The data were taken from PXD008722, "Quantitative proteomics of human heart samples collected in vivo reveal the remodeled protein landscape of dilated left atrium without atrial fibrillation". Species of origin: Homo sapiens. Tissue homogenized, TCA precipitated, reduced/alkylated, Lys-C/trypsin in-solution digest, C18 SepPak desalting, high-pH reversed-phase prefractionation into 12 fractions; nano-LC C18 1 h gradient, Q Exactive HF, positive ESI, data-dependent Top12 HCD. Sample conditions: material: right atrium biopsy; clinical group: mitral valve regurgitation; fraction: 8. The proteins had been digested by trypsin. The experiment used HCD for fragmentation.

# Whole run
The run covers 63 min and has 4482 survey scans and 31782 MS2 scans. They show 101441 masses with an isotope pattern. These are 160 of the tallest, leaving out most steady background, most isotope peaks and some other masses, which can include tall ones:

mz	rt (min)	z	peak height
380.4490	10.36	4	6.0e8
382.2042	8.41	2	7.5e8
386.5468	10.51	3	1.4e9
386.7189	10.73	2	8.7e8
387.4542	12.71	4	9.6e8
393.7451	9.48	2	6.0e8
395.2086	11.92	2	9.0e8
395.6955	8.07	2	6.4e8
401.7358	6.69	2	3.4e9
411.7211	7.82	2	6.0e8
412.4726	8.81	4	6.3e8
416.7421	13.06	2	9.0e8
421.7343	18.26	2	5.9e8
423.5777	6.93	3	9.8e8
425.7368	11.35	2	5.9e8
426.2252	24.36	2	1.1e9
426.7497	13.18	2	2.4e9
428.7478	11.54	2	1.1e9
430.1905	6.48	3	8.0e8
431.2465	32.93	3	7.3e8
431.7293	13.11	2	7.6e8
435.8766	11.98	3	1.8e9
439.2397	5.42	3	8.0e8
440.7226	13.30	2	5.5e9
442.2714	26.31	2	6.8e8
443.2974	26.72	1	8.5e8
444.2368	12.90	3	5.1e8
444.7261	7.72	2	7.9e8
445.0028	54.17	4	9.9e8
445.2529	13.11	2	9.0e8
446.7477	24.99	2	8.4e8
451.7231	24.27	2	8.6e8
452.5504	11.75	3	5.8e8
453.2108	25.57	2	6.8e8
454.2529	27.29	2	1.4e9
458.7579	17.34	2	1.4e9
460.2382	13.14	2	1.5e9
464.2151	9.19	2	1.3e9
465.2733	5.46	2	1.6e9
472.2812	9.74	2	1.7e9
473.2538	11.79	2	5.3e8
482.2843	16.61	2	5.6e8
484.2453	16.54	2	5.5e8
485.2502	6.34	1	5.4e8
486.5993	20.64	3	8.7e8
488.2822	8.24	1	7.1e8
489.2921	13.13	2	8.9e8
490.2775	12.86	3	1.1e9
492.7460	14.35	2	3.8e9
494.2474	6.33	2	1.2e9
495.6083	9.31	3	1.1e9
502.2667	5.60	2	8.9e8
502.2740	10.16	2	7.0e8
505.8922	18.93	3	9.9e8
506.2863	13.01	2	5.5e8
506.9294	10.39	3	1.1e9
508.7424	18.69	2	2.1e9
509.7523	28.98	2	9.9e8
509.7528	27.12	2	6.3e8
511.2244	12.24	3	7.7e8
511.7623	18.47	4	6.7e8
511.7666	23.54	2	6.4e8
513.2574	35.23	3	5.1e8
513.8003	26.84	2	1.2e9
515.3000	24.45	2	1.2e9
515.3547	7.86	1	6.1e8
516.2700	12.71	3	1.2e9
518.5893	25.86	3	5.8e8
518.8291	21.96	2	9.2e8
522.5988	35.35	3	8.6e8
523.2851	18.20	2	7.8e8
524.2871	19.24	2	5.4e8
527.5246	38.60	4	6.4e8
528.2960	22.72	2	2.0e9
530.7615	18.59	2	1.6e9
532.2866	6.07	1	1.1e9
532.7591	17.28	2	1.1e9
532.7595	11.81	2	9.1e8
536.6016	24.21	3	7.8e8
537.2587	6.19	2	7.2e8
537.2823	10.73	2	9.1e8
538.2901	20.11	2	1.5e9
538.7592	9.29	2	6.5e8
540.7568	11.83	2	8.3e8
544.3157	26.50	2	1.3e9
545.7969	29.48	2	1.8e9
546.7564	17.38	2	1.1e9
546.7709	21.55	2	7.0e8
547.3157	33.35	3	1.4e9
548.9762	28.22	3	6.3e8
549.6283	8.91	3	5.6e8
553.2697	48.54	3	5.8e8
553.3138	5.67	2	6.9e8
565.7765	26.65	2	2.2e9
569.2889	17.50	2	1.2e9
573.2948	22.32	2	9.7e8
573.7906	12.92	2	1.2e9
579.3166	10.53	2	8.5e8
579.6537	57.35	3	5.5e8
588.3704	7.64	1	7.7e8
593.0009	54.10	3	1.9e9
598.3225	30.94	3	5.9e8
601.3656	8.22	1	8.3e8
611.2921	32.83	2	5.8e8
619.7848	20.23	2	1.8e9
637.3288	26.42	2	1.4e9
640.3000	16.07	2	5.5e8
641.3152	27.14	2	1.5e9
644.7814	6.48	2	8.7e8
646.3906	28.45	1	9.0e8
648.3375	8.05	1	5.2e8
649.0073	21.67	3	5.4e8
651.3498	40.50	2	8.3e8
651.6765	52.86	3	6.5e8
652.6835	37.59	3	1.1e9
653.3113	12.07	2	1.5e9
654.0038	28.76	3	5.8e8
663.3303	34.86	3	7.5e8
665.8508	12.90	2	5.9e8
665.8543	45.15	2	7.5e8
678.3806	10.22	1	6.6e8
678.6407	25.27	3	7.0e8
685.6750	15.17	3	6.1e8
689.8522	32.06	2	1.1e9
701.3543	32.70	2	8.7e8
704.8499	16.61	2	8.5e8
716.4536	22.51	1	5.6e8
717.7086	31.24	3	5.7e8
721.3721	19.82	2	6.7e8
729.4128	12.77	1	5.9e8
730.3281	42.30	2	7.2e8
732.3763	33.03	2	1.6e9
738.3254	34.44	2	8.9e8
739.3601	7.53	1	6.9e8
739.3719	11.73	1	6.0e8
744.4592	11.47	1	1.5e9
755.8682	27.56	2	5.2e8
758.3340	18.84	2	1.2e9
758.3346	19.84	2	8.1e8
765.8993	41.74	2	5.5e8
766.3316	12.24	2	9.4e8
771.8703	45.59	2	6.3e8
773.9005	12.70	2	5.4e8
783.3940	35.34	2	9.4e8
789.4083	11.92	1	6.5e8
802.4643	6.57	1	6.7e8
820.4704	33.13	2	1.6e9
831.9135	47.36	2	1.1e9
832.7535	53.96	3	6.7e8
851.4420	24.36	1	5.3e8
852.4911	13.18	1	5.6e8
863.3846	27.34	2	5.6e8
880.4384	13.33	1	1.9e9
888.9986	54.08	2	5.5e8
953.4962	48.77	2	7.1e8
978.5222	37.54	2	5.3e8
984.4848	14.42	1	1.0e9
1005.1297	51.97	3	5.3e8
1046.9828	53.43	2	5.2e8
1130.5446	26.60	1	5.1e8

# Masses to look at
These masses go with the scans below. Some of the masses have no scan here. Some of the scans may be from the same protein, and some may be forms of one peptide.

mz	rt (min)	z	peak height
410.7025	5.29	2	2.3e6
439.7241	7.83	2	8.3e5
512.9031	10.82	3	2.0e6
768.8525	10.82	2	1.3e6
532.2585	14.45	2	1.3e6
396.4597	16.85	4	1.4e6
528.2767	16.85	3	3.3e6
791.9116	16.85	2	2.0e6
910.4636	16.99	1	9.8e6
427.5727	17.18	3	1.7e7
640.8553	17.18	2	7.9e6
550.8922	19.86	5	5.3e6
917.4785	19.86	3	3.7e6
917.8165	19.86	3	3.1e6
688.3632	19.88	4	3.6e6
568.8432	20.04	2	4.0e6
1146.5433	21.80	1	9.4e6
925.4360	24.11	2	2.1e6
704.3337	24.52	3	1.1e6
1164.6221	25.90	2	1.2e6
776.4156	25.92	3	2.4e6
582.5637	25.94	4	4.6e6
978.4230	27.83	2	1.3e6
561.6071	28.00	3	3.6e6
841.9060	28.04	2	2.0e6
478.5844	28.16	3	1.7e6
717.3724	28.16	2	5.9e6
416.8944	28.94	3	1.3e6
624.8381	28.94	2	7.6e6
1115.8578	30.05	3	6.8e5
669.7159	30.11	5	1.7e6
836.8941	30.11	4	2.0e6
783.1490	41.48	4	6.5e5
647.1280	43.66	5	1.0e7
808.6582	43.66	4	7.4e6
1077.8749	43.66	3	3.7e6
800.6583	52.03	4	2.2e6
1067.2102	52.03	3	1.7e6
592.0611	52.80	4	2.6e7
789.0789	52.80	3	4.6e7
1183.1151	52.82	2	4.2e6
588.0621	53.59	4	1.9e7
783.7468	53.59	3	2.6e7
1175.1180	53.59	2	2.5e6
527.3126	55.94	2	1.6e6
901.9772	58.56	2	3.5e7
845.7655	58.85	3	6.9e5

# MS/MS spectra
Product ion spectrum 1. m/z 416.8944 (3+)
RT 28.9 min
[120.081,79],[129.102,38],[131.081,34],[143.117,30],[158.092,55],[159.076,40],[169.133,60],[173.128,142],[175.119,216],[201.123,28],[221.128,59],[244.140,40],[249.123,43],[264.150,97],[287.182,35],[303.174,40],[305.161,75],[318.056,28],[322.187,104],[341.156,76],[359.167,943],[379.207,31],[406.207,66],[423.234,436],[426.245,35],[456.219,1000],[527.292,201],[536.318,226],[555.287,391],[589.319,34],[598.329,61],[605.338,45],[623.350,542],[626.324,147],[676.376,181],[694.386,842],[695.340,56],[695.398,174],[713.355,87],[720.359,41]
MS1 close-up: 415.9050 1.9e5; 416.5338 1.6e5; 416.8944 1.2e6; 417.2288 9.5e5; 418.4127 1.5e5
Ranking:
1) RSDPVASLTFR (99%)
Fragment assignments: 175.119: y1, 322.187: y2, 423.234: y3, 536.318: y4, 623.350: y5, 694.386: y6, 244.140: b2, 359.167: b3, 456.219: b4, 555.287: b5, 626.324: b6, 713.355: b7, 158.092: y1-NH3, 305.161: y2-NH3, 406.207: y3-NH3, 605.338: y5-H2O, 303.174: y5-H2O²⁺, 676.376: y6-H2O, 341.156: b3-H2O, 695.340: b7-H2O, 527.292: a5, 598.329: a6, 131.081: int AS-CO, 159.076: int AS, 173.128: int SL-CO, 201.123: int SL, 221.128: int TF-CO, 249.123: int TF, 120.081: F immonium

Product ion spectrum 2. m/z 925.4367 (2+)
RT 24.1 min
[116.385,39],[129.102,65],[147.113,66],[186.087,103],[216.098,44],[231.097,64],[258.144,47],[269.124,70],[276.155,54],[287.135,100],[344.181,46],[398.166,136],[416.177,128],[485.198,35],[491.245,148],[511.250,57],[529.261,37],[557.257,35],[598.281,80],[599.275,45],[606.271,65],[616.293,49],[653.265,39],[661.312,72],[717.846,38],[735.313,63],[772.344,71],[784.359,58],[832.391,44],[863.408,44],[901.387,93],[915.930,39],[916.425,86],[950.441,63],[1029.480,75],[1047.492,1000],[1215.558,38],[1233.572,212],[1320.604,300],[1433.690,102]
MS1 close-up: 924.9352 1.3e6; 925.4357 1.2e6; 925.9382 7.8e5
Ranking:
1) ANTELSWPSKEDSQEK at M+1 (99%)
Fragment assignments: 147.113: y1, 276.155: y2, 491.245: y4, 606.271: y5, 735.313: y6, 863.408: y7, 950.441: y8, 1047.492: y9, 1233.572: y10, 1320.604: y11, 1433.690: y12, 832.391: y14²⁺, 186.087: b2, 287.135: b3, 416.177: b4, 529.261: b5, 616.293: b6, 129.102: y1-H2O, 258.144: y2-H2O, 1029.480: y9-H2O, 1215.558: y10-H2O, 269.124: b3-H2O, 398.166: b4-H2O, 511.250: b5-H2O, 598.281: b6-H2O, 784.359: b7-H2O, 915.930: parent-H2O²⁺, 916.425: parent-NH3²⁺, 216.098: int NT, 231.097: int TE, 344.181: int TEL, 557.257: int PSKED

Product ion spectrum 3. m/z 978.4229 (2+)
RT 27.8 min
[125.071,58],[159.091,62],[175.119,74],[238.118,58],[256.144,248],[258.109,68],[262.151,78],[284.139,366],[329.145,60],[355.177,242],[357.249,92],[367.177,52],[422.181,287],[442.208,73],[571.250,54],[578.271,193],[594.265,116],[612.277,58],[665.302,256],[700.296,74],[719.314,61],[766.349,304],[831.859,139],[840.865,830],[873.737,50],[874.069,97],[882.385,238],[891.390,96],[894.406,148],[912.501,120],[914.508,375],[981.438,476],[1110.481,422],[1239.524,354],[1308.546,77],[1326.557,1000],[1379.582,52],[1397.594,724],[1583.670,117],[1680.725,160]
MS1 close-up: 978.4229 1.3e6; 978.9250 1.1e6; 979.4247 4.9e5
Ranking:
1) SSTPWASEESQTSGVC[Carbamidomethyl]SR (99%)
Fragment assignments: 175.119: y1, 262.151: y2, 422.181: y3, 578.271: y5, 665.302: y6, 766.349: y7, 894.406: y8, 981.438: y9, 1110.481: y10, 1239.524: y11, 1326.557: y12, 1397.594: y13, 1583.670: y14, 1680.725: y15, 840.865: y15²⁺, 891.390: y16²⁺, 1308.546: y12-H2O, 1379.582: y13-H2O, 831.859: y15-H2O²⁺, 882.385: y16-H2O²⁺, 258.109: b3-H2O, 612.277: b6-H2O, 256.144: int PW-CO, 284.139: int PW, 355.177: int PWA, 442.208: int PWAS, 571.250: int PWASE, 700.296: int PWASEE, 159.091: W immonium

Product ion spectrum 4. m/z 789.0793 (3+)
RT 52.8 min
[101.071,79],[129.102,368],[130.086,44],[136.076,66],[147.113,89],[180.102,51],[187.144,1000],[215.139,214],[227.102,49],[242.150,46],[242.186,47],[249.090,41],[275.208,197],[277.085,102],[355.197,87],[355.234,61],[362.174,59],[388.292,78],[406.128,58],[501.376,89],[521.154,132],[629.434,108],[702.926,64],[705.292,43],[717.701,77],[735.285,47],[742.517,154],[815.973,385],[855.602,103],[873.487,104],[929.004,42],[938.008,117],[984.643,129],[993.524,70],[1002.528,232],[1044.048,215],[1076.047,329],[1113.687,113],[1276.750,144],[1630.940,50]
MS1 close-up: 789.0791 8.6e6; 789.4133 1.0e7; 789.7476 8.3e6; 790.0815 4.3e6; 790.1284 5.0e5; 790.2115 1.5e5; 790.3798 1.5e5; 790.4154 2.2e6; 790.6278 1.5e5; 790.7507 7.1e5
Ranking:
1) TLM[Oxidation]EEDPEKYEELLQLIKK (99%)
Fragment assignments: 147.113: y1, 275.208: y2, 388.292: y3, 501.376: y4, 629.434: y5, 742.517: y6, 855.602: y7, 984.643: y8, 1113.687: y9, 1276.750: y10, 702.926: y11²⁺, 1630.940: y13, 815.973: y13²⁺, 873.487: y14²⁺, 938.008: y15²⁺, 1002.528: y16²⁺, 1076.047: y17²⁺, 717.701: y17³⁺, 215.139: b2, 362.174: b3, 735.285: b6, 129.102: y1-H2O, 130.086: y1-NH3, 929.004: y15-H2O²⁺, 993.524: y16-H2O²⁺, 1044.048: y17-CH4SO²⁺, 187.144: a2, 227.102: int PE, 242.150: int LQ, 242.186: int IK, 249.090: int M[Oxidation]E-CO, 277.085: int M[Oxidation]E, 355.197: int PEK, 355.234: int LLQ, 406.128: int M[Oxidation]EE, 521.154: int M[Oxidation]EED, 101.071: Q immonium, 136.076: Y immonium

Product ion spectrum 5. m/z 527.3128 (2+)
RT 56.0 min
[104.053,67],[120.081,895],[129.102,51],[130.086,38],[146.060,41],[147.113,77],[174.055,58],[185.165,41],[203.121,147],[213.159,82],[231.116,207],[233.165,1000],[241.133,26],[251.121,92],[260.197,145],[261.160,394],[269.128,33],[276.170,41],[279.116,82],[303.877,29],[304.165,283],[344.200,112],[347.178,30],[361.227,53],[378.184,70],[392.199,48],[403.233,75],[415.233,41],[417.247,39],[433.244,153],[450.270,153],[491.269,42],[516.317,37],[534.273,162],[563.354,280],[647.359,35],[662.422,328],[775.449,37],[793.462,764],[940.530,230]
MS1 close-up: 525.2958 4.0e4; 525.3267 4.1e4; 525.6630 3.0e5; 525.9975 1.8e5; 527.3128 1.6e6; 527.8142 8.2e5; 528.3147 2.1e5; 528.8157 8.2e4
Ranking:
1) LFMVLW[Trp->Kynurenin]LK (90%)
Fragment assignments: 147.113: y1, 260.197: y2, 450.270: y3, 563.354: y4, 662.422: y5, 793.462: y6, 940.530: y7, 261.160: b2, 392.199: b3, 491.269: b4, 129.102: y1-H2O, 130.086: y1-NH3, 433.244: y3-NH3, 233.165: a2, 185.165: int VL-CO, 203.121: int MV-CO, 213.159: int VL, 231.116: int MV, 251.121: int FM-CO, 276.170: int LW[Trp->Kynurenin]-CO, 279.116: int FM, 304.165: int LW[Trp->Kynurenin], 344.200: int MVL, 378.184: int FMV, 403.233: int VLW[Trp->Kynurenin], 417.247: int LW[Trp->Kynurenin]L, 516.317: int VLW[Trp->Kynurenin]L, 534.273: int MVLW[Trp->Kynurenin], 104.053: M immonium, 120.081: F immonium

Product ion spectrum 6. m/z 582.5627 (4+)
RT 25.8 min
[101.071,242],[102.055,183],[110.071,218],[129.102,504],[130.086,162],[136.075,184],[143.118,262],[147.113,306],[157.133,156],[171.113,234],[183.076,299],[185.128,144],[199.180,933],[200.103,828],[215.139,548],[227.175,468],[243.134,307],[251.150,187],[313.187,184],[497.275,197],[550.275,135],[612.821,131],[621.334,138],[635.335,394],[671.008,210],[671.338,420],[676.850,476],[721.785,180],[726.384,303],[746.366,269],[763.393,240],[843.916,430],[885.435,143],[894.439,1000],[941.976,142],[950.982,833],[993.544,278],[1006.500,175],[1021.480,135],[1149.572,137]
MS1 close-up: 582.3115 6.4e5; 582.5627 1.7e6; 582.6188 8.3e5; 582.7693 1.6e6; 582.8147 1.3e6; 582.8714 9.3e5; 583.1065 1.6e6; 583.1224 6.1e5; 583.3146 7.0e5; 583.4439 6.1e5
Ranking:
1) HLKQTKPEFDQVLQGTAASTK (90%)
Fragment assignments: 147.113: y1, 635.335: y7, 763.393: y8, 251.150: b2, 612.821: b10²⁺, 676.850: b11²⁺, 726.384: b12²⁺, 129.102: y1-H2O, 130.086: y1-NH3, 746.366: y8-NH3, 101.071: Q immonium, 102.055: E immonium, 110.071: H immonium

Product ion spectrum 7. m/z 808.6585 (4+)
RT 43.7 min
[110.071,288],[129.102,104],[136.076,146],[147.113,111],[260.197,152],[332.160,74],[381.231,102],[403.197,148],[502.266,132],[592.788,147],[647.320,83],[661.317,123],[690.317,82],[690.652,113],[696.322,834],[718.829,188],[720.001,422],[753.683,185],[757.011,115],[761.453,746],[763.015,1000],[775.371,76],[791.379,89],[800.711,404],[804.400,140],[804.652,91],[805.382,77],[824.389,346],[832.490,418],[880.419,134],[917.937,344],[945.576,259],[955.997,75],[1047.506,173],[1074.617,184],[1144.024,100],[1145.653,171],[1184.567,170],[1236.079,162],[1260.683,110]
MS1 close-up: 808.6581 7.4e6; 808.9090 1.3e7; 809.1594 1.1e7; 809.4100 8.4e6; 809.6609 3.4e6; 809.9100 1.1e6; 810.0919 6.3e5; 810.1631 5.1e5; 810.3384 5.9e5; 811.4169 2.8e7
Ranking:
1) KFRDEELEHHDIGLDHDAELAPAYAVLK (99%)
Fragment assignments: 147.113: y1, 260.197: y2, 761.453: y7, 381.231: y7²⁺, 832.490: y8, 945.576: y9, 1074.617: y10, 1145.653: y11, 1260.683: y12, 955.997: y18²⁺, 805.382: b6, 403.197: b6²⁺, 1047.506: b8, 1184.567: b9, 592.788: b9²⁺, 661.317: b10²⁺, 718.829: b11²⁺, 775.371: b12²⁺, 917.937: b15²⁺, 696.322: b17³⁺, 720.001: b18³⁺, 1144.024: b19²⁺, 763.015: b19³⁺, 800.711: b20³⁺, 1236.079: b21²⁺, 824.389: b21³⁺, 880.419: b23³⁺, 129.102: y1-H2O, 804.400: parent-NH3⁴⁺, 332.160: int PAY, 502.266: int PAYAV, 110.071: H immonium, 136.076: Y immonium, 804.652: parent-NH3⁴⁺ M+1

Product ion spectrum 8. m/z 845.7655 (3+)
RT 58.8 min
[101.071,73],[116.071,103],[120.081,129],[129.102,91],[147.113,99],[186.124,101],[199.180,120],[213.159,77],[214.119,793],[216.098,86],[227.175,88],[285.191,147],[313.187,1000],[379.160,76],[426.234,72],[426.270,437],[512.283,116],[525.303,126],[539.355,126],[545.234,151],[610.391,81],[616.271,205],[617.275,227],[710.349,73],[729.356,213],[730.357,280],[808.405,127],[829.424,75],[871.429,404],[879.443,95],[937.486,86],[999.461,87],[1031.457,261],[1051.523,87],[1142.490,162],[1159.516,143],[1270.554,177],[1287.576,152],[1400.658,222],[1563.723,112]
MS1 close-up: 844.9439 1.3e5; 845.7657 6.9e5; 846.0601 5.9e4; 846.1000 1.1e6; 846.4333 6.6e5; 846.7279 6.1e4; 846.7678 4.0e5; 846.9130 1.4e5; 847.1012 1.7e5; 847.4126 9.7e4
Ranking: not identified

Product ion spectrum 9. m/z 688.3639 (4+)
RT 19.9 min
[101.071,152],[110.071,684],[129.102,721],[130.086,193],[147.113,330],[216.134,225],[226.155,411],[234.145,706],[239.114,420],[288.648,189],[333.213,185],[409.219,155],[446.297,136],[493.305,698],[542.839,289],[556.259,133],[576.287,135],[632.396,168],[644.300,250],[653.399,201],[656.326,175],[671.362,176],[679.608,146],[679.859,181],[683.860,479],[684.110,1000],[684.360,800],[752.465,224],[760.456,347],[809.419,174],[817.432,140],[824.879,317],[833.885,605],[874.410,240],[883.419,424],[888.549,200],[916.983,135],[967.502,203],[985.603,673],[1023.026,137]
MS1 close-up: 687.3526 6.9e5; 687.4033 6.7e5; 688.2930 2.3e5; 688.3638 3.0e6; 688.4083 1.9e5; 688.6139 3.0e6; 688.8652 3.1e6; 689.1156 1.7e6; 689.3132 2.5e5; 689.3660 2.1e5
Ranking:
1) HTVHTIQTSKDDTSDVPKQSVLVSK (99%)
Fragment assignments: 147.113: y1, 234.145: y2, 333.213: y3, 446.297: y4, 632.396: y6, 760.456: y7, 888.549: y8, 985.603: y9, 493.305: y9²⁺, 542.839: y10²⁺, 809.419: y15²⁺, 916.983: y17²⁺, 967.502: y18²⁺, 239.114: b2, 576.287: b5, 288.648: b5²⁺, 817.432: b7, 409.219: b7²⁺, 833.885: b15²⁺, 556.259: b15³⁺, 883.419: b16²⁺, 129.102: y1-H2O, 130.086: y1-NH3, 216.134: y2-H2O, 1023.026: y19-NH3²⁺, 671.362: b6-H2O, 824.879: b15-H2O²⁺, 874.410: b16-H2O²⁺, 683.860: parent-H2O⁴⁺, 684.110: parent-NH3⁴⁺, 226.155: int PK, 653.399: int PKQSVL, 101.071: Q immonium, 110.071: H immonium, 684.360: parent-NH3⁴⁺ M+1

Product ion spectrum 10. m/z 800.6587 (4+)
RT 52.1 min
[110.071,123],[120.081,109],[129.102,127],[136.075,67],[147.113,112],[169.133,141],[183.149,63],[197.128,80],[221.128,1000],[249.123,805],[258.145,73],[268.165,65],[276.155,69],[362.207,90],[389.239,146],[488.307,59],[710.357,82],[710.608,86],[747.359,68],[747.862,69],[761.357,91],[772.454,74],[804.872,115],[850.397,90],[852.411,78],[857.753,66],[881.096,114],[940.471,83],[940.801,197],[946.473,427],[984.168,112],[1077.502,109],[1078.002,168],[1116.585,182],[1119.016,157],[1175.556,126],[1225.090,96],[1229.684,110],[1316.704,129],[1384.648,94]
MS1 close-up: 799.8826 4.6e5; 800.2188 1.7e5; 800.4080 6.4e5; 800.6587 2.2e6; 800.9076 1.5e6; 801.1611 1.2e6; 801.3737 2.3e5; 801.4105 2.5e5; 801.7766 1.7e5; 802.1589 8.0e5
Ranking:
1) TFLPVALSC[Carbamidomethyl]RDEIENHSLSQEGNLVLEK at M+1 (90%)
Fragment assignments: 147.113: y1, 276.155: y2, 389.239: y3, 488.307: y4, 772.454: y7, 1116.585: y10, 1316.704: y12, 881.096: y23³⁺, 946.473: y25³⁺, 984.168: y26³⁺, 249.123: b2, 362.207: b3, 129.102: y1-H2O, 258.145: y2-H2O, 221.128: a2, 169.133: int PV-CO, 197.128: int PV, 268.165: int PVA, 110.071: H immonium, 120.081: F immonium

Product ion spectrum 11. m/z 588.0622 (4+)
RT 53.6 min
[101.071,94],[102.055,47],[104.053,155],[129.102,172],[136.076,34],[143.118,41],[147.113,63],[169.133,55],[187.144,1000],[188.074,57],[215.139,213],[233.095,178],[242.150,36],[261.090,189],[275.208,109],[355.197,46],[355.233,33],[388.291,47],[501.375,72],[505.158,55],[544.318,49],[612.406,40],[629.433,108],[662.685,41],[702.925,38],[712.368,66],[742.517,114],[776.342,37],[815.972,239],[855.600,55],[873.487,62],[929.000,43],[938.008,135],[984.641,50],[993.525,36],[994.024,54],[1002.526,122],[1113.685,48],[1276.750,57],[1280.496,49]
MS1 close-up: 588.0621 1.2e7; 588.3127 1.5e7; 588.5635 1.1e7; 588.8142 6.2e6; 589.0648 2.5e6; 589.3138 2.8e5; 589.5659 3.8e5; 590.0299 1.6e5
Relative to scan 4, the neutral mass is about 16.00 Da lighter. The peaks in common include that scan's y8, y9, y10, y11²⁺, y13²⁺, y14²⁺, y15²⁺ and y16²⁺. Shifted by that mass, divided by the ion's charge: scan 4's y17³⁺ to 712.368.
Ranking:
1) TLMEEDPEKYEELLQLIKK (99%)
Fragment assignments: 147.113: y1, 275.208: y2, 388.291: y3, 501.375: y4, 629.433: y5, 742.517: y6, 855.600: y7, 984.641: y8, 1113.685: y9, 1276.750: y10, 702.925: y11²⁺, 815.972: y13²⁺, 544.318: y13³⁺, 873.487: y14²⁺, 938.008: y15²⁺, 1002.526: y16²⁺, 712.368: y17³⁺, 215.139: b2, 129.102: y1-H2O, 612.406: y5-NH3, 929.000: y15-H2O²⁺, 993.525: y16-H2O²⁺, 994.024: y16-NH3²⁺, 187.144: a2, 233.095: int ME-CO, 242.150: int LQ, 261.090: int ME, 355.197: int PEK, 355.233: int LLQ, 505.158: int MEED, 776.342: int PEKYEE, 101.071: Q immonium, 102.055: E immonium, 104.053: M immonium, 136.076: Y immonium

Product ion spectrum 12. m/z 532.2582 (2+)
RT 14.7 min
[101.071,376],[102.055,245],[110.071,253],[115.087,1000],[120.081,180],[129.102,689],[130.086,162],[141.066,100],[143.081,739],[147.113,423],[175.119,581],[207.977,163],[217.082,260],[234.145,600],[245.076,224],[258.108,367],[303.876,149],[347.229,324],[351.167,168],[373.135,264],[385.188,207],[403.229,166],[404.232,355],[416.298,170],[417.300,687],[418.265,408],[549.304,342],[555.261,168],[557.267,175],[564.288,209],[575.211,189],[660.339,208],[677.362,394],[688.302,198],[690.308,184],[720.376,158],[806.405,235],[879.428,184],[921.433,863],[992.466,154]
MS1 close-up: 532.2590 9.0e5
Ranking:
1) AADEQMALSK (99%)
Fragment assignments: 147.113: y1, 234.145: y2, 347.229: y3, 418.265: y4, 549.304: y5, 677.362: y6, 806.405: y7, 921.433: y8, 992.466: y9, 143.081: b2, 258.108: b3, 129.102: y1-H2O, 130.086: y1-NH3, 660.339: y6-NH3, 115.087: a2, 217.082: int DE-CO, 245.076: int DE, 373.135: int DEQ, 101.071: Q immonium, 102.055: E immonium

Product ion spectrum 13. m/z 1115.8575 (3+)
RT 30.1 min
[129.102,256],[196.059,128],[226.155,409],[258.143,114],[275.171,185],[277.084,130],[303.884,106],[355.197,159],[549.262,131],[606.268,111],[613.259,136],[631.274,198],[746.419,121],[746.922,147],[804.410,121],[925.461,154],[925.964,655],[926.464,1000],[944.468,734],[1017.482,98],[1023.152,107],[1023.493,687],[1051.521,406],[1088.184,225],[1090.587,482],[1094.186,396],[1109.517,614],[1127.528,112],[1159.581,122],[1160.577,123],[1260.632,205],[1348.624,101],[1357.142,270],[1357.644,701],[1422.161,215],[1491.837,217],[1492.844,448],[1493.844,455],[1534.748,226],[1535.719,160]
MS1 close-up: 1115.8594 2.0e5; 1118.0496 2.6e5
Ranking:
1) EM[Oxidation]PKEPEDTYAKGEDFTVTSKPAGLSEDQK at M+2 (90%)
Fragment assignments: 275.171: y2, 606.268: y5, 944.468: y9, 1159.581: y11, 1260.632: y12, 804.410: y15²⁺, 926.464: y17²⁺, 1357.142: y25²⁺, 1023.152: y28³⁺, 277.084: b2, 631.274: b5, 129.102: y1-H2O, 258.143: y2-NH3, 1127.528: y21-NH3²⁺, 1348.624: y25-NH3²⁺, 613.259: b5-H2O, 1109.517: parent-NH3³⁺, 355.197: int PKE, 1023.493: y28³⁺ M+1, 1160.577: y11 M+1, 1357.644: y25²⁺ M+1

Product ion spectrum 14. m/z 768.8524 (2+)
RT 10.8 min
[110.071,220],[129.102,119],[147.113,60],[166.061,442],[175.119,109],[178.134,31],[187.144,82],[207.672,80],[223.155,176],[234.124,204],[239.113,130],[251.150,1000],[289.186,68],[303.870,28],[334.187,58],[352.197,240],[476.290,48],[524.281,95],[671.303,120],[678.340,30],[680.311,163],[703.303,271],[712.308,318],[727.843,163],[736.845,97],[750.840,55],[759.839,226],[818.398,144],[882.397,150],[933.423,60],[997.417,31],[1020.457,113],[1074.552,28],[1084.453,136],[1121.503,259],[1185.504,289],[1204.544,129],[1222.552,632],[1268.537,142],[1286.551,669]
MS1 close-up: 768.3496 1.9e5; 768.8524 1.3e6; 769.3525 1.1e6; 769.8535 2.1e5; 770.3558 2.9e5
Ranking:
1) IHTTSDGM[Oxidation]SSISER (99%)
Fragment assignments: 175.119: y1, 678.340: y6, 882.397: y8, 997.417: y9, 1084.453: y10, 1185.504: y11, 1286.551: y12, 712.308: y13²⁺, 251.150: b2, 352.197: b3, 818.398: y8-CH4SO, 933.423: y9-CH4SO, 1020.457: y10-CH4SO, 1121.503: y11-CH4SO, 1222.552: y12-CH4SO, 1268.537: y12-H2O, 680.311: y13-CH4SO²⁺, 703.303: y13-H2O²⁺, 334.187: b3-H2O, 223.155: a2, 759.839: parent-H2O²⁺, 239.113: int HT, 110.071: H immonium

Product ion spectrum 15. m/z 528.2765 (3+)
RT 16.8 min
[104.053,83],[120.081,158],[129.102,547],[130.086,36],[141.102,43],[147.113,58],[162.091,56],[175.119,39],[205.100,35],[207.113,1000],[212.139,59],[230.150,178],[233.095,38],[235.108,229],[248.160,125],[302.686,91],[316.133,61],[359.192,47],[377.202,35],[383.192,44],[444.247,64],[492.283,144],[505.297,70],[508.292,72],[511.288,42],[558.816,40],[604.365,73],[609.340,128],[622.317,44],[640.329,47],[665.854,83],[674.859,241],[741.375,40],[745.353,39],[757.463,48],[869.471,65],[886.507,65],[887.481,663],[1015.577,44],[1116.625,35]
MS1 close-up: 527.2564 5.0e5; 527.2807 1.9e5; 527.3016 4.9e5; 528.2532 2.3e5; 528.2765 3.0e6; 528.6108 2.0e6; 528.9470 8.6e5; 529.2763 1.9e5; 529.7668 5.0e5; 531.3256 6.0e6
Ranking:
1) SFMTTKPADVKETK (99%)
Fragment assignments: 147.113: y1, 248.160: y2, 377.202: y3, 505.297: y4, 604.365: y5, 302.686: y5²⁺, 887.481: y8, 444.247: y8²⁺, 1015.577: y9, 508.292: y9²⁺, 1116.625: y10, 558.816: y10²⁺, 609.340: y11²⁺, 674.859: y12²⁺, 235.108: b2, 129.102: y1-H2O, 130.086: y1-NH3, 230.150: y2-H2O, 359.192: y3-H2O, 869.471: y8-H2O, 665.854: y12-H2O²⁺, 207.113: a2, 205.100: int MT-CO, 233.095: int MT, 383.192: int PADV, 511.288: int PADVK, 640.329: int PADVKE, 104.053: M immonium, 120.081: F immonium

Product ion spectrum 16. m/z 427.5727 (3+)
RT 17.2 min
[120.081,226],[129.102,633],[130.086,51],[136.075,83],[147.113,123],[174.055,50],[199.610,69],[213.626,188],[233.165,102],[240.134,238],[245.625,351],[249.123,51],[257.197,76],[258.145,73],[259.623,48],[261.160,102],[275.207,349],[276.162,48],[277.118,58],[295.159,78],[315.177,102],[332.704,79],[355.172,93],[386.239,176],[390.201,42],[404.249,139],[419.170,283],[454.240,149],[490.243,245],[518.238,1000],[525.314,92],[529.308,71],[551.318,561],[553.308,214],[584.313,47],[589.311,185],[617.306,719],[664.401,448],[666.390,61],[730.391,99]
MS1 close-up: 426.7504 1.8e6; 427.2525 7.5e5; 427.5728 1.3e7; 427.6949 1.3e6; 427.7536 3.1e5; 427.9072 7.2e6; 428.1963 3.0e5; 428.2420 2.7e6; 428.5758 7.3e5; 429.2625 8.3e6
Ranking:
1) M[Oxidation]RDVVLFEKK (99%)
Fragment assignments: 147.113: y1, 275.207: y2, 404.249: y3, 551.318: y4, 276.162: y4²⁺, 664.401: y5, 332.704: y5²⁺, 419.170: b3, 518.238: b4, 259.623: b4²⁺, 617.306: b5, 730.391: b6, 129.102: y1-H2O, 130.086: y1-NH3, 257.197: y2-H2O, 386.239: y3-H2O, 355.172: b3-CH4SO, 454.240: b4-CH4SO, 553.308: b5-CH4SO, 666.390: b6-CH4SO, 490.243: a4, 589.311: a5, 233.165: int LF-CO, 240.134: int EK-H2O, 249.123: int FE-CO, 258.145: int EK, 261.160: int LF, 277.118: int FE, 390.201: int LFE, 120.081: F immonium

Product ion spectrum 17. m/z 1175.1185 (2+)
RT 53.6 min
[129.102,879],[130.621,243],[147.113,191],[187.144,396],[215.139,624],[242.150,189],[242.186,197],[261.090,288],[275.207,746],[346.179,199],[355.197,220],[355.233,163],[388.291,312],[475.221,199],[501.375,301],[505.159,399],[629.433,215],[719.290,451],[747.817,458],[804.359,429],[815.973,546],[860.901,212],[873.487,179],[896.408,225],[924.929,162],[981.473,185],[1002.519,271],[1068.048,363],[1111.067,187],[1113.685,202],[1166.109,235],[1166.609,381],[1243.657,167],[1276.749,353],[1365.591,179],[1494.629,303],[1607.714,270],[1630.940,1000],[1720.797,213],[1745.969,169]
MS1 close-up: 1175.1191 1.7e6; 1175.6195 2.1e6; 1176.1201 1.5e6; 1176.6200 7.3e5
Same neutral mass as scan 11, in a different charge state and at about the same time. Shared peaks include scan 11's y3, y4, y5, y9, y10, y13²⁺, y14²⁺ and y16²⁺.
Ranking:
1) TLMEEDPEKYEELLQLIKK (99%)
Fragment assignments: 147.113: y1, 275.207: y2, 388.291: y3, 501.375: y4, 629.433: y5, 1113.685: y9, 1276.749: y10, 1630.940: y13, 815.973: y13²⁺, 1745.969: y14, 873.487: y14²⁺, 1002.519: y16²⁺, 1068.048: y17²⁺, 215.139: b2, 346.179: b3, 475.221: b4, 719.290: b6, 1365.591: b11, 1494.629: b12, 747.817: b12²⁺, 1607.714: b13, 804.359: b13²⁺, 1720.797: b14, 860.901: b14²⁺, 924.929: b15²⁺, 981.473: b16²⁺, 129.102: y1-H2O, 187.144: a2, 1166.109: parent-H2O²⁺, 1166.609: parent-NH3²⁺, 242.150: int LQ, 242.186: int IK, 261.090: int ME, 355.197: int PEK, 355.233: int LLQ, 505.159: int MEED

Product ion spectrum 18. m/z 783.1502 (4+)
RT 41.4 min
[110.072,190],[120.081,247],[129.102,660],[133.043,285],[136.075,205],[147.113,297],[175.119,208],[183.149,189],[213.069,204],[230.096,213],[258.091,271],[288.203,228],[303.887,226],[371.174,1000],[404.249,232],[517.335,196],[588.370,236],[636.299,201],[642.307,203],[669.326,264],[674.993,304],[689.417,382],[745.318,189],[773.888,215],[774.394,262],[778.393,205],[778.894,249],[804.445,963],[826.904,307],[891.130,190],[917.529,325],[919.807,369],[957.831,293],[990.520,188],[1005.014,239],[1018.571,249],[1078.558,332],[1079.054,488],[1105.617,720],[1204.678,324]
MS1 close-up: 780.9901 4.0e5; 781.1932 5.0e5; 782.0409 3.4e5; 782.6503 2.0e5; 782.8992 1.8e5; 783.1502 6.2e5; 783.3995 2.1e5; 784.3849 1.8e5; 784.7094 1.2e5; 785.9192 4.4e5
Ranking:
1) C[Carbamidomethyl]PISATDKVFGTHKDHEVSTLDTAISAVK at M+2 (99%)
Fragment assignments: 147.113: y1, 404.249: y4, 517.335: y5, 588.370: y6, 689.417: y7, 804.445: y8, 917.529: y9, 1018.571: y10, 1105.617: y11, 1204.678: y12, 1005.014: y19²⁺, 1078.558: y20²⁺, 919.807: y26³⁺, 258.091: b2, 371.174: b3, 745.318: b7, 674.993: b18³⁺, 129.102: y1-H2O, 133.043: a1, 230.096: a2, 778.393: parent-NH3⁴⁺, 110.072: H immonium, 120.081: F immonium, 1079.054: y20²⁺ M+1

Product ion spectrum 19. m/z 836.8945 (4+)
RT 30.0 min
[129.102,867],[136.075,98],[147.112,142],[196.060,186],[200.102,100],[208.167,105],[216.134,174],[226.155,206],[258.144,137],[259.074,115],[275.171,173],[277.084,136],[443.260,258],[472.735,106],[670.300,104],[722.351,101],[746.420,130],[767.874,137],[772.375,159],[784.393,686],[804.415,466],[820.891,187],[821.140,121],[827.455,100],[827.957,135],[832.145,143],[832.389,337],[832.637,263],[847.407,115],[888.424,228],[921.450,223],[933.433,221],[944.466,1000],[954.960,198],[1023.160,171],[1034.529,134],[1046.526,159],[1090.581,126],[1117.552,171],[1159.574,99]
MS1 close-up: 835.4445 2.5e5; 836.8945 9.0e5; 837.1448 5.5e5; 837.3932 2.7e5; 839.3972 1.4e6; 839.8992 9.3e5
Ranking:
1) EM[Oxidation]PKEPEDTYAKGEDFTVTSKPAGLSEDQK at M+1 (90%)
Fragment assignments: 147.112: y1, 275.171: y2, 847.407: y8, 944.466: y9, 472.735: y9²⁺, 804.415: y15²⁺, 954.960: y18²⁺, 1023.160: y28³⁺, 277.084: b2, 129.102: y1-H2O, 258.144: y2-NH3, 259.074: b2-H2O, 832.145: parent-H2O⁴⁺, 832.389: parent-NH3⁴⁺, 136.075: Y immonium, 832.637: parent-NH3⁴⁺ M+1

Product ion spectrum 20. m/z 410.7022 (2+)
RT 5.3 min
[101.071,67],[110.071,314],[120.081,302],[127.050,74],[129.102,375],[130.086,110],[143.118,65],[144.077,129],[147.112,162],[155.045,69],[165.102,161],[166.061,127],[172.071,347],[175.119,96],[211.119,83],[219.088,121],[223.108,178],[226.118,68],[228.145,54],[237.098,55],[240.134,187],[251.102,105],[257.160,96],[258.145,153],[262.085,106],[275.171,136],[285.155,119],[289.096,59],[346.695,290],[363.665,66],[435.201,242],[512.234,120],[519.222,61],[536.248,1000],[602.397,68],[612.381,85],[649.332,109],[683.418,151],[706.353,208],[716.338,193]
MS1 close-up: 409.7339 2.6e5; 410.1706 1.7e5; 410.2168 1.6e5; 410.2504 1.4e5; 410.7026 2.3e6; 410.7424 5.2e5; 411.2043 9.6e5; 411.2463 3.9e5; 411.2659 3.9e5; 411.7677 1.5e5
Ranking:
1) NGITC[Carbamidomethyl]QK (99%)
Fragment assignments: 147.112: y1, 275.171: y2, 435.201: y3, 536.248: y4, 649.332: y5, 706.353: y6, 172.071: b2, 285.155: b3, 129.102: y1-H2O, 130.086: y1-NH3, 258.145: y2-NH3, 519.222: y4-NH3, 155.045: b2-NH3, 144.077: a2, 257.160: a3, 262.085: int TC[Carbamidomethyl], 289.096: int C[Carbamidomethyl]Q, 101.071: Q immonium

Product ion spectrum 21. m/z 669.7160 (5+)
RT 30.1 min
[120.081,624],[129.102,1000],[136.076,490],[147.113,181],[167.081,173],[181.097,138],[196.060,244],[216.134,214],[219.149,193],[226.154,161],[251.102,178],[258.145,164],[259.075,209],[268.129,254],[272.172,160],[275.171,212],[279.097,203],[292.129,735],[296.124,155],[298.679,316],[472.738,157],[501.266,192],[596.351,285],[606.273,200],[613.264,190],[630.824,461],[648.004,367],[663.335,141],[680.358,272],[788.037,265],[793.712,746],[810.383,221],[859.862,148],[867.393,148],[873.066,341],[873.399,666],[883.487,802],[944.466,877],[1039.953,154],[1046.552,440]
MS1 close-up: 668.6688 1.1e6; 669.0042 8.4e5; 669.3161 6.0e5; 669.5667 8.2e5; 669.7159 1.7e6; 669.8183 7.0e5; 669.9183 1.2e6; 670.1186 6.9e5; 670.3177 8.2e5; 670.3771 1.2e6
Ranking:
1) EM[Oxidation]PKEPEDTYAKGEDFTVTSKPAGLSEDQK at M+1 (60%)
Fragment assignments: 147.113: y1, 275.171: y2, 606.273: y5, 944.466: y9, 472.738: y9²⁺, 630.824: y12²⁺, 680.358: y13²⁺, 129.102: y1-H2O, 258.145: y2-NH3, 259.075: b2-H2O, 613.264: b5-H2O, 859.862: b15-H2O²⁺, 120.081: F immonium, 136.076: Y immonium

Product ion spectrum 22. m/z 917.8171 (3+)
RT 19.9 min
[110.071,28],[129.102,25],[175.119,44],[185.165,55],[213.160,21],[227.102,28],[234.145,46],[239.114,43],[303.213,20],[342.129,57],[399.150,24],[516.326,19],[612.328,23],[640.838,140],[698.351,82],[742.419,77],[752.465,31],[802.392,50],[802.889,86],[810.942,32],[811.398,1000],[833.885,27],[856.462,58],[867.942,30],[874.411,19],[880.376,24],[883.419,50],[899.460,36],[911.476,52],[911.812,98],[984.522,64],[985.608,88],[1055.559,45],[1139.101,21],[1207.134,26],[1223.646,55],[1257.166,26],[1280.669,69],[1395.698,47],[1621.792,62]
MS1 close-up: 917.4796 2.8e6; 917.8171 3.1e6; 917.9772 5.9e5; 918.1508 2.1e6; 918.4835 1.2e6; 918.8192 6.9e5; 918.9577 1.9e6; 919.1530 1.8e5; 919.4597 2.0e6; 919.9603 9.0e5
Ranking:
1) HTVHTIQTSKDDTSDVPKQSVLVSK at M+1 (60%)
Fragment assignments: 234.145: y2, 985.608: y9, 1207.134: y22²⁺, 239.114: b2, 833.885: b15²⁺, 883.419: b16²⁺, 129.102: y1-H2O, 874.411: b16-H2O²⁺, 911.476: parent-H2O³⁺, 911.812: parent-NH3³⁺, 110.071: H immonium

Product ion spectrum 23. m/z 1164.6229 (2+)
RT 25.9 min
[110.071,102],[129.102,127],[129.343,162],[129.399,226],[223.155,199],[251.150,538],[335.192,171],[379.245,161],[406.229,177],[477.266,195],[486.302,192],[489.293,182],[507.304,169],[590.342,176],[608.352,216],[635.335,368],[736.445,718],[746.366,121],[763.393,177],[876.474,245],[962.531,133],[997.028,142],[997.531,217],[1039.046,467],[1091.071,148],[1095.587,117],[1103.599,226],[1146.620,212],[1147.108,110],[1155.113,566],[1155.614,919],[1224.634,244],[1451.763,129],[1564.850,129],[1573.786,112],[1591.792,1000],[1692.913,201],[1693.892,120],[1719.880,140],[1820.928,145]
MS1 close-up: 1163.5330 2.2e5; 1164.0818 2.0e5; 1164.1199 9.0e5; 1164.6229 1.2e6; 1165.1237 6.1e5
Ranking:
1) HLKQTKPEFDQVLQGTAASTK at M+1 (99%)
Fragment assignments: 335.192: y3, 406.229: y4, 477.266: y5, 635.335: y7, 763.393: y8, 876.474: y9, 1103.599: y11, 1591.792: y15, 1719.880: y16, 1820.928: y17, 1039.046: y19²⁺, 1095.587: y20²⁺, 251.150: b2, 379.245: b3, 507.304: b4, 608.352: b5, 736.445: b6, 1224.634: b10, 1451.763: b12, 1564.850: b13, 1692.913: b14, 997.028: b18²⁺, 1091.071: b20²⁺, 129.102: y1-H2O, 746.366: y8-NH3, 1573.786: y15-H2O, 489.293: b4-H2O, 590.342: b5-H2O, 223.155: a2, 1155.113: parent-H2O²⁺, 1155.614: parent-NH3²⁺, 486.302: int KQTK, 110.071: H immonium, 997.531: b18²⁺ M+1

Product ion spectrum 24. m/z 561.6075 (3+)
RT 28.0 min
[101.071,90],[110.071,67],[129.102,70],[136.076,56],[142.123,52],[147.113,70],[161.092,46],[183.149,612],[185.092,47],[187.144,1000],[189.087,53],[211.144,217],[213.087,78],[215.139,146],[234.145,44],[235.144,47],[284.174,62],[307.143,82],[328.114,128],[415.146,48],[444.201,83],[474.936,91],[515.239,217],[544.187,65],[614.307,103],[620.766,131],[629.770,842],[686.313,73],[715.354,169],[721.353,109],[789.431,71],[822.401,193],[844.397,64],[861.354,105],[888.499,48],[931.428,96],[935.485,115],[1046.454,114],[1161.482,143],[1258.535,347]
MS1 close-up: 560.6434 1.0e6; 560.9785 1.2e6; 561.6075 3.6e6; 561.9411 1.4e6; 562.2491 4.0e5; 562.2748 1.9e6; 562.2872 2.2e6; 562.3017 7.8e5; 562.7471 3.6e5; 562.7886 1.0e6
Ranking:
1) TIPLPDDSETVAC[Carbamidomethyl]HK (99%)
Fragment assignments: 147.113: y1, 284.174: y2, 444.201: y3, 515.239: y4, 614.307: y5, 715.354: y6, 844.397: y7, 931.428: y8, 1046.454: y9, 1161.482: y10, 1258.535: y11, 629.770: y11²⁺, 686.313: y12²⁺, 215.139: b2, 129.102: y1-H2O, 620.766: y11-H2O²⁺, 187.144: a2, 183.149: int IP-CO, 185.092: int PD-CO, 211.144: int IP, 213.087: int PD, 328.114: int PDD, 415.146: int PDDS, 544.187: int PDDSE, 110.071: H immonium

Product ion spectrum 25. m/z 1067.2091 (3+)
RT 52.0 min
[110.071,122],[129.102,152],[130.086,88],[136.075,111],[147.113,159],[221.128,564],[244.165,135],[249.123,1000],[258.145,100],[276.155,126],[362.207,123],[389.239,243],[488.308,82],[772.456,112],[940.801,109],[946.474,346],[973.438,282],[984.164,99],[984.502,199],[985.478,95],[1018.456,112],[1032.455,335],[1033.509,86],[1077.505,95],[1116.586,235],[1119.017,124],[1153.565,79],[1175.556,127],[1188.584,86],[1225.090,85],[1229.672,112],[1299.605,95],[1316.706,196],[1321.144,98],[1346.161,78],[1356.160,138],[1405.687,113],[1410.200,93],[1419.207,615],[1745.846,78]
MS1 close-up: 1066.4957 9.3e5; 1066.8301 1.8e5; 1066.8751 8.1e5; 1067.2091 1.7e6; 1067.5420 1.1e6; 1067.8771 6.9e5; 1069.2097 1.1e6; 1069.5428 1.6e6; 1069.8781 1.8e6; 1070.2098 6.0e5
Ranking:
1) TFLPVALSC[Carbamidomethyl]RDEIENHSLSQEGNLVLEK at M+1 (90%)
Fragment assignments: 147.113: y1, 276.155: y2, 389.239: y3, 488.308: y4, 772.456: y7, 1116.586: y10, 1229.672: y11, 1316.706: y12, 1321.144: y23²⁺, 1419.207: y25²⁺, 946.474: y25³⁺, 984.164: y26³⁺, 249.123: b2, 362.207: b3, 1745.846: b15, 985.478: b17²⁺, 1299.605: b23²⁺, 1356.160: b24²⁺, 1405.687: b25²⁺, 129.102: y1-H2O, 130.086: y1-NH3, 258.145: y2-H2O, 1410.200: y25-H2O²⁺, 1033.509: b18-NH3²⁺, 221.128: a2, 110.071: H immonium, 984.502: y26³⁺ M+1

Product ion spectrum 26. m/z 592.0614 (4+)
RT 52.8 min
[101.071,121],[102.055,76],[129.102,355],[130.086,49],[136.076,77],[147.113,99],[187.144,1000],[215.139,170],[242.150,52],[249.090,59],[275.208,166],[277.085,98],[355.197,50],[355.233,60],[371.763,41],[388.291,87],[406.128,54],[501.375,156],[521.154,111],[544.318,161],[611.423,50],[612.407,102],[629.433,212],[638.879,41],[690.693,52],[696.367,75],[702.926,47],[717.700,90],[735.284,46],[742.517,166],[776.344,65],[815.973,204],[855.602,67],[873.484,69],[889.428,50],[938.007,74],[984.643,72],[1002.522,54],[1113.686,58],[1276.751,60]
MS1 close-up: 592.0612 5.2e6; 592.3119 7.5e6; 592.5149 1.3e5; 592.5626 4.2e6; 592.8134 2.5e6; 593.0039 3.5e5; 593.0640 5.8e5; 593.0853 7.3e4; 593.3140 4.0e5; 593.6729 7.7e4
Same neutral mass as scan 4, at another charge and at about the same time. Recurring here: that scan's y9, y10, y11²⁺, y13²⁺, y14²⁺, y15²⁺, y16²⁺ and y17³⁺.
Ranking:
1) TLM[Oxidation]EEDPEKYEELLQLIKK (99%)
Fragment assignments: 147.113: y1, 275.208: y2, 388.291: y3, 501.375: y4, 629.433: y5, 742.517: y6, 371.763: y6²⁺, 855.602: y7, 984.643: y8, 1113.686: y9, 1276.751: y10, 638.879: y10²⁺, 702.926: y11²⁺, 815.973: y13²⁺, 544.318: y13³⁺, 873.484: y14²⁺, 938.007: y15²⁺, 1002.522: y16²⁺, 717.700: y17³⁺, 215.139: b2, 735.284: b6, 129.102: y1-H2O, 130.086: y1-NH3, 612.407: y5-NH3, 187.144: a2, 242.150: int LQ, 249.090: int M[Oxidation]E-CO, 277.085: int M[Oxidation]E, 355.197: int PEK, 355.233: int LLQ, 406.128: int M[Oxidation]EE, 521.154: int M[Oxidation]EED, 776.344: int PEKYEE, 101.071: Q immonium, 102.055: E immonium, 136.076: Y immonium

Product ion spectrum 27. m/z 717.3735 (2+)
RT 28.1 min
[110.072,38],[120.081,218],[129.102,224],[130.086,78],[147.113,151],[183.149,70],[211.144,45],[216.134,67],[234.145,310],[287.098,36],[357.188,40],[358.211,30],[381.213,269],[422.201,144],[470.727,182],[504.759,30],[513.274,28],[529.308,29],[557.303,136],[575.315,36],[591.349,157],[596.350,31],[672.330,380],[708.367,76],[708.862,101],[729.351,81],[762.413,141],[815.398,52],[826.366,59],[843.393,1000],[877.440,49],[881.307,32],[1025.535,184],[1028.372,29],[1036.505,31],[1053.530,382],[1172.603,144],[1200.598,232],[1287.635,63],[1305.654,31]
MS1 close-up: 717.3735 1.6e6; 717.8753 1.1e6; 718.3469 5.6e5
Ranking:
1) RAESLN[Deamidated]GNPLFSK (99%)
Fragment assignments: 147.113: y1, 234.145: y2, 381.213: y3, 591.349: y5, 762.413: y7, 877.440: y8, 357.188: b3, 557.303: b5, 672.330: b6, 729.351: b7, 843.393: b8, 422.201: b8²⁺, 470.727: b9²⁺, 1053.530: b10, 1200.598: b11, 1287.635: b12, 129.102: y1-H2O, 130.086: y1-NH3, 216.134: y2-H2O, 826.366: b8-NH3, 1036.505: b10-NH3, 529.308: a5, 815.398: a8, 1025.535: a10, 1172.603: a11, 708.367: parent-H2O²⁺, 708.862: parent-NH3²⁺, 183.149: int PL-CO, 211.144: int PL, 287.098: int N[Deamidated]GN, 358.211: int PLF, 120.081: F immonium

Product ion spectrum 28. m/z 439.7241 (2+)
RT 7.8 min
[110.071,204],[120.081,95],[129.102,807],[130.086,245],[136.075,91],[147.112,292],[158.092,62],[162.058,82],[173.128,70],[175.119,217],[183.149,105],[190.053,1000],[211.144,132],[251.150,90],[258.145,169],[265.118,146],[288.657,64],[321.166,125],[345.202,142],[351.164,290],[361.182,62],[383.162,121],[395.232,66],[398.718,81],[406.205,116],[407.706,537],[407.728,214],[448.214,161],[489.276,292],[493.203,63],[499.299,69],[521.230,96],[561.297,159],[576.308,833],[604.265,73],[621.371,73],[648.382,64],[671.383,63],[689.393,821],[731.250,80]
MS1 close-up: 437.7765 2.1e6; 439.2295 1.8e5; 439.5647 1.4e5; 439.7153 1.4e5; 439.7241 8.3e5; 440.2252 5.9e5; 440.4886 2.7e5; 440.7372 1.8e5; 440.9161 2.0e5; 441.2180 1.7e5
Ranking:
1) [Acetyl]-M[Oxidation]LSGERK (98%)
Fragment assignments: 147.112: y1, 489.276: y4, 576.308: y5, 288.657: y5²⁺, 689.393: y6, 345.202: y6²⁺, 190.053: b1, 129.102: y1-H2O, 130.086: y1-NH3, 671.383: y6-H2O, 162.058: a1, 258.145: int LSG

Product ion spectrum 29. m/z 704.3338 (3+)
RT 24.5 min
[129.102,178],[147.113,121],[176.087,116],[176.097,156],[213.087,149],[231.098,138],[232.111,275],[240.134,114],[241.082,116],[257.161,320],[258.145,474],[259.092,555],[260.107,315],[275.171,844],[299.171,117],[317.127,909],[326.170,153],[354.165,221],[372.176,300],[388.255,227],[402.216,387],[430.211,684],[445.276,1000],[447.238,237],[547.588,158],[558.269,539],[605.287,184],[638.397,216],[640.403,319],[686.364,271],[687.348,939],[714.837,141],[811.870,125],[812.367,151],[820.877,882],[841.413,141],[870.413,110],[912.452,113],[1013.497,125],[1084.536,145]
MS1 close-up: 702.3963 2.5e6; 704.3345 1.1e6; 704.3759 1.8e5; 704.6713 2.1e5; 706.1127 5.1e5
Ranking:
1) EEIVPDSQEATAHVSQDQK (99%)
Fragment assignments: 147.113: y1, 275.171: y2, 605.287: y5, 841.413: y7, 912.452: y8, 1013.497: y9, 1084.536: y10, 714.837: y13²⁺, 820.877: y15²⁺, 870.413: y16²⁺, 259.092: b2, 372.176: b3, 129.102: y1-H2O, 257.161: y2-H2O, 258.145: y2-NH3, 811.870: y15-H2O²⁺, 812.367: y15-NH3²⁺, 241.082: b2-H2O, 354.165: b3-H2O, 231.098: a2

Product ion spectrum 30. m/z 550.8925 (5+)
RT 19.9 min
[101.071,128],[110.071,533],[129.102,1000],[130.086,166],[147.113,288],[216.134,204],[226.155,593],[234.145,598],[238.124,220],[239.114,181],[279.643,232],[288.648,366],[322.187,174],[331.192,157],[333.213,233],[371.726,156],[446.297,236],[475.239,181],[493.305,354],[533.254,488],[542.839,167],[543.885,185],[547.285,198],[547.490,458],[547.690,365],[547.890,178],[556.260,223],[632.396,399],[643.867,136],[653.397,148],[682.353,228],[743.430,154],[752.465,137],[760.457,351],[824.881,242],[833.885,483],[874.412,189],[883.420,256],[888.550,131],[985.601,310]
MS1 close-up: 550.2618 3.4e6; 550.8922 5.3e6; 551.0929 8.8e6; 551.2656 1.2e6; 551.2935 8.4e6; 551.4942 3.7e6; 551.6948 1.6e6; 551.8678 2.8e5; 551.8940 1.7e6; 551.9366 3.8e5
The same neutral mass as scan 9, in a different charge state and at about the same time. Recurring here: that scan's y3, y4, y6, y7, y8, y9, y9²⁺ and y10²⁺.
Ranking:
1) HTVHTIQTSKDDTSDVPKQSVLVSK (99%)
Fragment assignments: 147.113: y1, 234.145: y2, 333.213: y3, 446.297: y4, 632.396: y6, 760.457: y7, 888.550: y8, 985.601: y9, 493.305: y9²⁺, 542.839: y10²⁺, 643.867: y12²⁺, 239.114: b2, 475.239: b4, 238.124: b4²⁺, 288.648: b5²⁺, 833.885: b15²⁺, 556.260: b15³⁺, 883.420: b16²⁺, 129.102: y1-H2O, 130.086: y1-NH3, 216.134: y2-H2O, 743.430: y7-NH3, 371.726: y7-H2O²⁺, 279.643: b5-H2O²⁺, 824.881: b15-H2O²⁺, 874.412: b16-H2O²⁺, 547.285: parent-H2O⁵⁺, 547.490: parent-NH3⁵⁺, 226.155: int PK, 653.397: int PKQSVL, 101.071: Q immonium, 110.071: H immonium, 547.690: parent-NH3⁵⁺ M+1, 547.890: parent-NH3⁵⁺ M+2

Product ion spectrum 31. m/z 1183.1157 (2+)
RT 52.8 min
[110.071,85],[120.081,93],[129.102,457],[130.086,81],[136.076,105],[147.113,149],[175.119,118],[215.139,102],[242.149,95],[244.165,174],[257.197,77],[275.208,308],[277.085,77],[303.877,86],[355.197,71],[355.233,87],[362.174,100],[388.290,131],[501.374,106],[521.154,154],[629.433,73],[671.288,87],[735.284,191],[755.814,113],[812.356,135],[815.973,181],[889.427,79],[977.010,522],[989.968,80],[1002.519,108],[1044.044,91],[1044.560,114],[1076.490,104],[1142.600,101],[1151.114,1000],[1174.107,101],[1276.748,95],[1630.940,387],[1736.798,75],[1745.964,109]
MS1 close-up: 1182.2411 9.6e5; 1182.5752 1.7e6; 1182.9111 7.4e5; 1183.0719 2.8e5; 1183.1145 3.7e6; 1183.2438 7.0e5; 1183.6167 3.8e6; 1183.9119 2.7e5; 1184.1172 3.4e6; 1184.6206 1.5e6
The same neutral mass as scan 26, in a different charge state and at about the same time. The peaks in common include that scan's b6, y1, y2, y3, y4, y5, y10 and y13²⁺.
Ranking:
1) TLM[Oxidation]EEDPEKYEELLQLIKK (99%)
Fragment assignments: 147.113: y1, 275.208: y2, 388.290: y3, 501.374: y4, 629.433: y5, 1276.748: y10, 1630.940: y13, 815.973: y13²⁺, 1745.964: y14, 215.139: b2, 362.174: b3, 735.284: b6, 755.814: b12²⁺, 812.356: b13²⁺, 1736.798: b14, 129.102: y1-H2O, 130.086: y1-NH3, 257.197: y2-H2O, 671.288: b6-CH4SO, 1151.114: parent-CH4SO²⁺, 1174.107: parent-H2O²⁺, 242.149: int LQ, 277.085: int M[Oxidation]E, 355.197: int PEK, 355.233: int LLQ, 521.154: int M[Oxidation]EED, 136.076: Y immonium

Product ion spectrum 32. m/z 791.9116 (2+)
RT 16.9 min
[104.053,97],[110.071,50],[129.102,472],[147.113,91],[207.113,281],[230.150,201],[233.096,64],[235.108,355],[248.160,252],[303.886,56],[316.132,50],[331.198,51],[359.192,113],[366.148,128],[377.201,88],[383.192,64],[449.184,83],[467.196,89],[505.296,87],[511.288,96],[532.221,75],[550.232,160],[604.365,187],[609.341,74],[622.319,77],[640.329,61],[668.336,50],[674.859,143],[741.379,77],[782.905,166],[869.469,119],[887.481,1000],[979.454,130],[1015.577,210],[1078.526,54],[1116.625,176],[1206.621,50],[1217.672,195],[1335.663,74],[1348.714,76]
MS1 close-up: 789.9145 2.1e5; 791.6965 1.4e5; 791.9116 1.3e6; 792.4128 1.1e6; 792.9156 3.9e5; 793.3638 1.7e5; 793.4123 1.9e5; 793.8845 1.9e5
Same neutral mass as scan 15, in a different charge state and at about the same time. Shared peaks include scan 15's y3, y4, y5, y8, y9, y10, y11²⁺ and y12²⁺.
Ranking:
1) SFMTTKPADVKETK (99%)
Fragment assignments: 147.113: y1, 248.160: y2, 377.201: y3, 505.296: y4, 604.365: y5, 887.481: y8, 1015.577: y9, 1116.625: y10, 1217.672: y11, 609.341: y11²⁺, 1348.714: y12, 674.859: y12²⁺, 235.108: b2, 366.148: b3, 467.196: b4, 979.454: b9, 1078.526: b10, 1206.621: b11, 1335.663: b12, 668.336: b12²⁺, 129.102: y1-H2O, 230.150: y2-H2O, 359.192: y3-H2O, 869.469: y8-H2O, 449.184: b4-H2O, 550.232: b5-H2O, 207.113: a2, 782.905: parent-H2O²⁺, 233.096: int MT, 331.198: int TTK, 383.192: int PADV, 511.288: int PADVK, 640.329: int PADVKE, 104.053: M immonium

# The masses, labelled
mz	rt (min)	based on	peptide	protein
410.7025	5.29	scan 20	NGITC[Carbamidomethyl]QK	PLG
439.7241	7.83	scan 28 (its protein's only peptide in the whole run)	[Acetyl]-M[Oxidation]LSGERK	RASIP1 (rests on one peptide)
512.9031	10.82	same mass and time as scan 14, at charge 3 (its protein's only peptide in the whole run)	IHTTSDGM[Oxidation]SSISER	NBEA (rests on one peptide)
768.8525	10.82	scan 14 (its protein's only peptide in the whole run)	IHTTSDGM[Oxidation]SSISER	NBEA (rests on one peptide)
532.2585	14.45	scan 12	AADEQMALSK	CMYA5
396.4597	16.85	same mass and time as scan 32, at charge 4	SFMTTKPADVKETK	CMYA5
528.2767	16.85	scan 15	SFMTTKPADVKETK	CMYA5
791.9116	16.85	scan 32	SFMTTKPADVKETK	CMYA5
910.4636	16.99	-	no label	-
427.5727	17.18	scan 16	M[Oxidation]RDVVLFEKK	PLG
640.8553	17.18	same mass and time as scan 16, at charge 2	M[Oxidation]RDVVLFEKK	PLG
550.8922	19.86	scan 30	HTVHTIQTSKDDTSDVPKQSVLVSK	CMYA5
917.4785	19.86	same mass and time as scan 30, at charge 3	HTVHTIQTSKDDTSDVPKQSVLVSK	CMYA5
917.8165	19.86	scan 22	HTVHTIQTSKDDTSDVPKQSVLVSK at M+1 (uncertain)	CMYA5, if the peptide is right
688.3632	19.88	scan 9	HTVHTIQTSKDDTSDVPKQSVLVSK	CMYA5
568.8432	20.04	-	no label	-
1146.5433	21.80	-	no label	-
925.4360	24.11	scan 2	ANTELSWPSKEDSQEK at M+1	CMYA5
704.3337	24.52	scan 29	EEIVPDSQEATAHVSQDQK	CMYA5
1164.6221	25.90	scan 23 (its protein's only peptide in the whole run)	HLKQTKPEFDQVLQGTAASTK at M+1	EXOC7 (rests on one peptide)
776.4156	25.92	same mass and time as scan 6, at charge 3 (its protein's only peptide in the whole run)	HLKQTKPEFDQVLQGTAASTK	EXOC7 (rests on one peptide)
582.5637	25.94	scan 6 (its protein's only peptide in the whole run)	HLKQTKPEFDQVLQGTAASTK	EXOC7 (rests on one peptide)
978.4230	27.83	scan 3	SSTPWASEESQTSGVC[Carbamidomethyl]SR	CMYA5
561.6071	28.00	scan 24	TIPLPDDSETVAC[Carbamidomethyl]HK	CMYA5
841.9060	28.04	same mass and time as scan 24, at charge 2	TIPLPDDSETVAC[Carbamidomethyl]HK	CMYA5
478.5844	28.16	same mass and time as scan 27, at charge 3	RAESLN[Deamidated]GNPLFSK	FECH
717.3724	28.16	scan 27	RAESLN[Deamidated]GNPLFSK	FECH
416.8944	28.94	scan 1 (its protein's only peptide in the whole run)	RSDPVASLTFR	DYSF (rests on one peptide)
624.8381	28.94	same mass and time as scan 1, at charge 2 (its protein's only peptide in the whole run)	RSDPVASLTFR	DYSF (rests on one peptide)
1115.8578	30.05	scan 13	EM[Oxidation]PKEPEDTYAKGEDFTVTSKPAGLSEDQK at M+2	CMYA5
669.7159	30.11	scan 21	EM[Oxidation]PKEPEDTYAKGEDFTVTSKPAGLSEDQK at M+1 (uncertain)	CMYA5, if the peptide is right
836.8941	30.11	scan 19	EM[Oxidation]PKEPEDTYAKGEDFTVTSKPAGLSEDQK at M+1	CMYA5
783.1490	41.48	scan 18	C[Carbamidomethyl]PISATDKVFGTHKDHEVSTLDTAISAVK at M+2	CMYA5
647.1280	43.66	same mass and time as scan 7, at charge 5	KFRDEELEHHDIGLDHDAELAPAYAVLK	COQ7
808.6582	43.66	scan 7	KFRDEELEHHDIGLDHDAELAPAYAVLK	COQ7
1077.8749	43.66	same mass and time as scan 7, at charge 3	KFRDEELEHHDIGLDHDAELAPAYAVLK	COQ7
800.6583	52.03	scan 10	TFLPVALSC[Carbamidomethyl]RDEIENHSLSQEGNLVLEK at M+1	CMYA5
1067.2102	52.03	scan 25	TFLPVALSC[Carbamidomethyl]RDEIENHSLSQEGNLVLEK at M+1	CMYA5
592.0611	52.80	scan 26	TLM[Oxidation]EEDPEKYEELLQLIKK	COQ7
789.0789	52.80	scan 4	TLM[Oxidation]EEDPEKYEELLQLIKK	COQ7
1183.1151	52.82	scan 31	TLM[Oxidation]EEDPEKYEELLQLIKK	COQ7
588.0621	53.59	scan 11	TLMEEDPEKYEELLQLIKK	COQ7
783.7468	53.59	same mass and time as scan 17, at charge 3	TLMEEDPEKYEELLQLIKK	COQ7
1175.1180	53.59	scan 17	TLMEEDPEKYEELLQLIKK	COQ7
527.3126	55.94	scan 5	LFMVLW[Trp->Kynurenin]LK	CLIC1
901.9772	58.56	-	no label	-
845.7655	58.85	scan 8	no label	-

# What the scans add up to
- Scans 2, 3, 9, 10, 12, 13, 15, 18, 19, 24, 25, 29, 30 and 32: 10 peptides of Cardiomyopathy-associated protein 5 (CMYA5, Q8N3K9). These scans cover residues 92-109, 1194-1203, 1207-1225, 1868-1881, 2024-2039, 2634-2661, 2846-2870, 2912-2941, 2988-3002 and 3518-3546 of its 4069 residues. Scans 21 and 22 may belong here too.
- Scans 4, 7, 11, 17, 26 and 31: 2 peptides of NADPH-dependent 3-demethoxyubiquinone 3-hydroxylase, mitochondrial (COQ7, Q99807). These scans cover residues 155-200 of its 217 residues.
- Scans 16 and 20: 2 peptides of Plasminogen (PLG, P00747). These scans cover residues 88-97 and 120-126 of its 810 residues.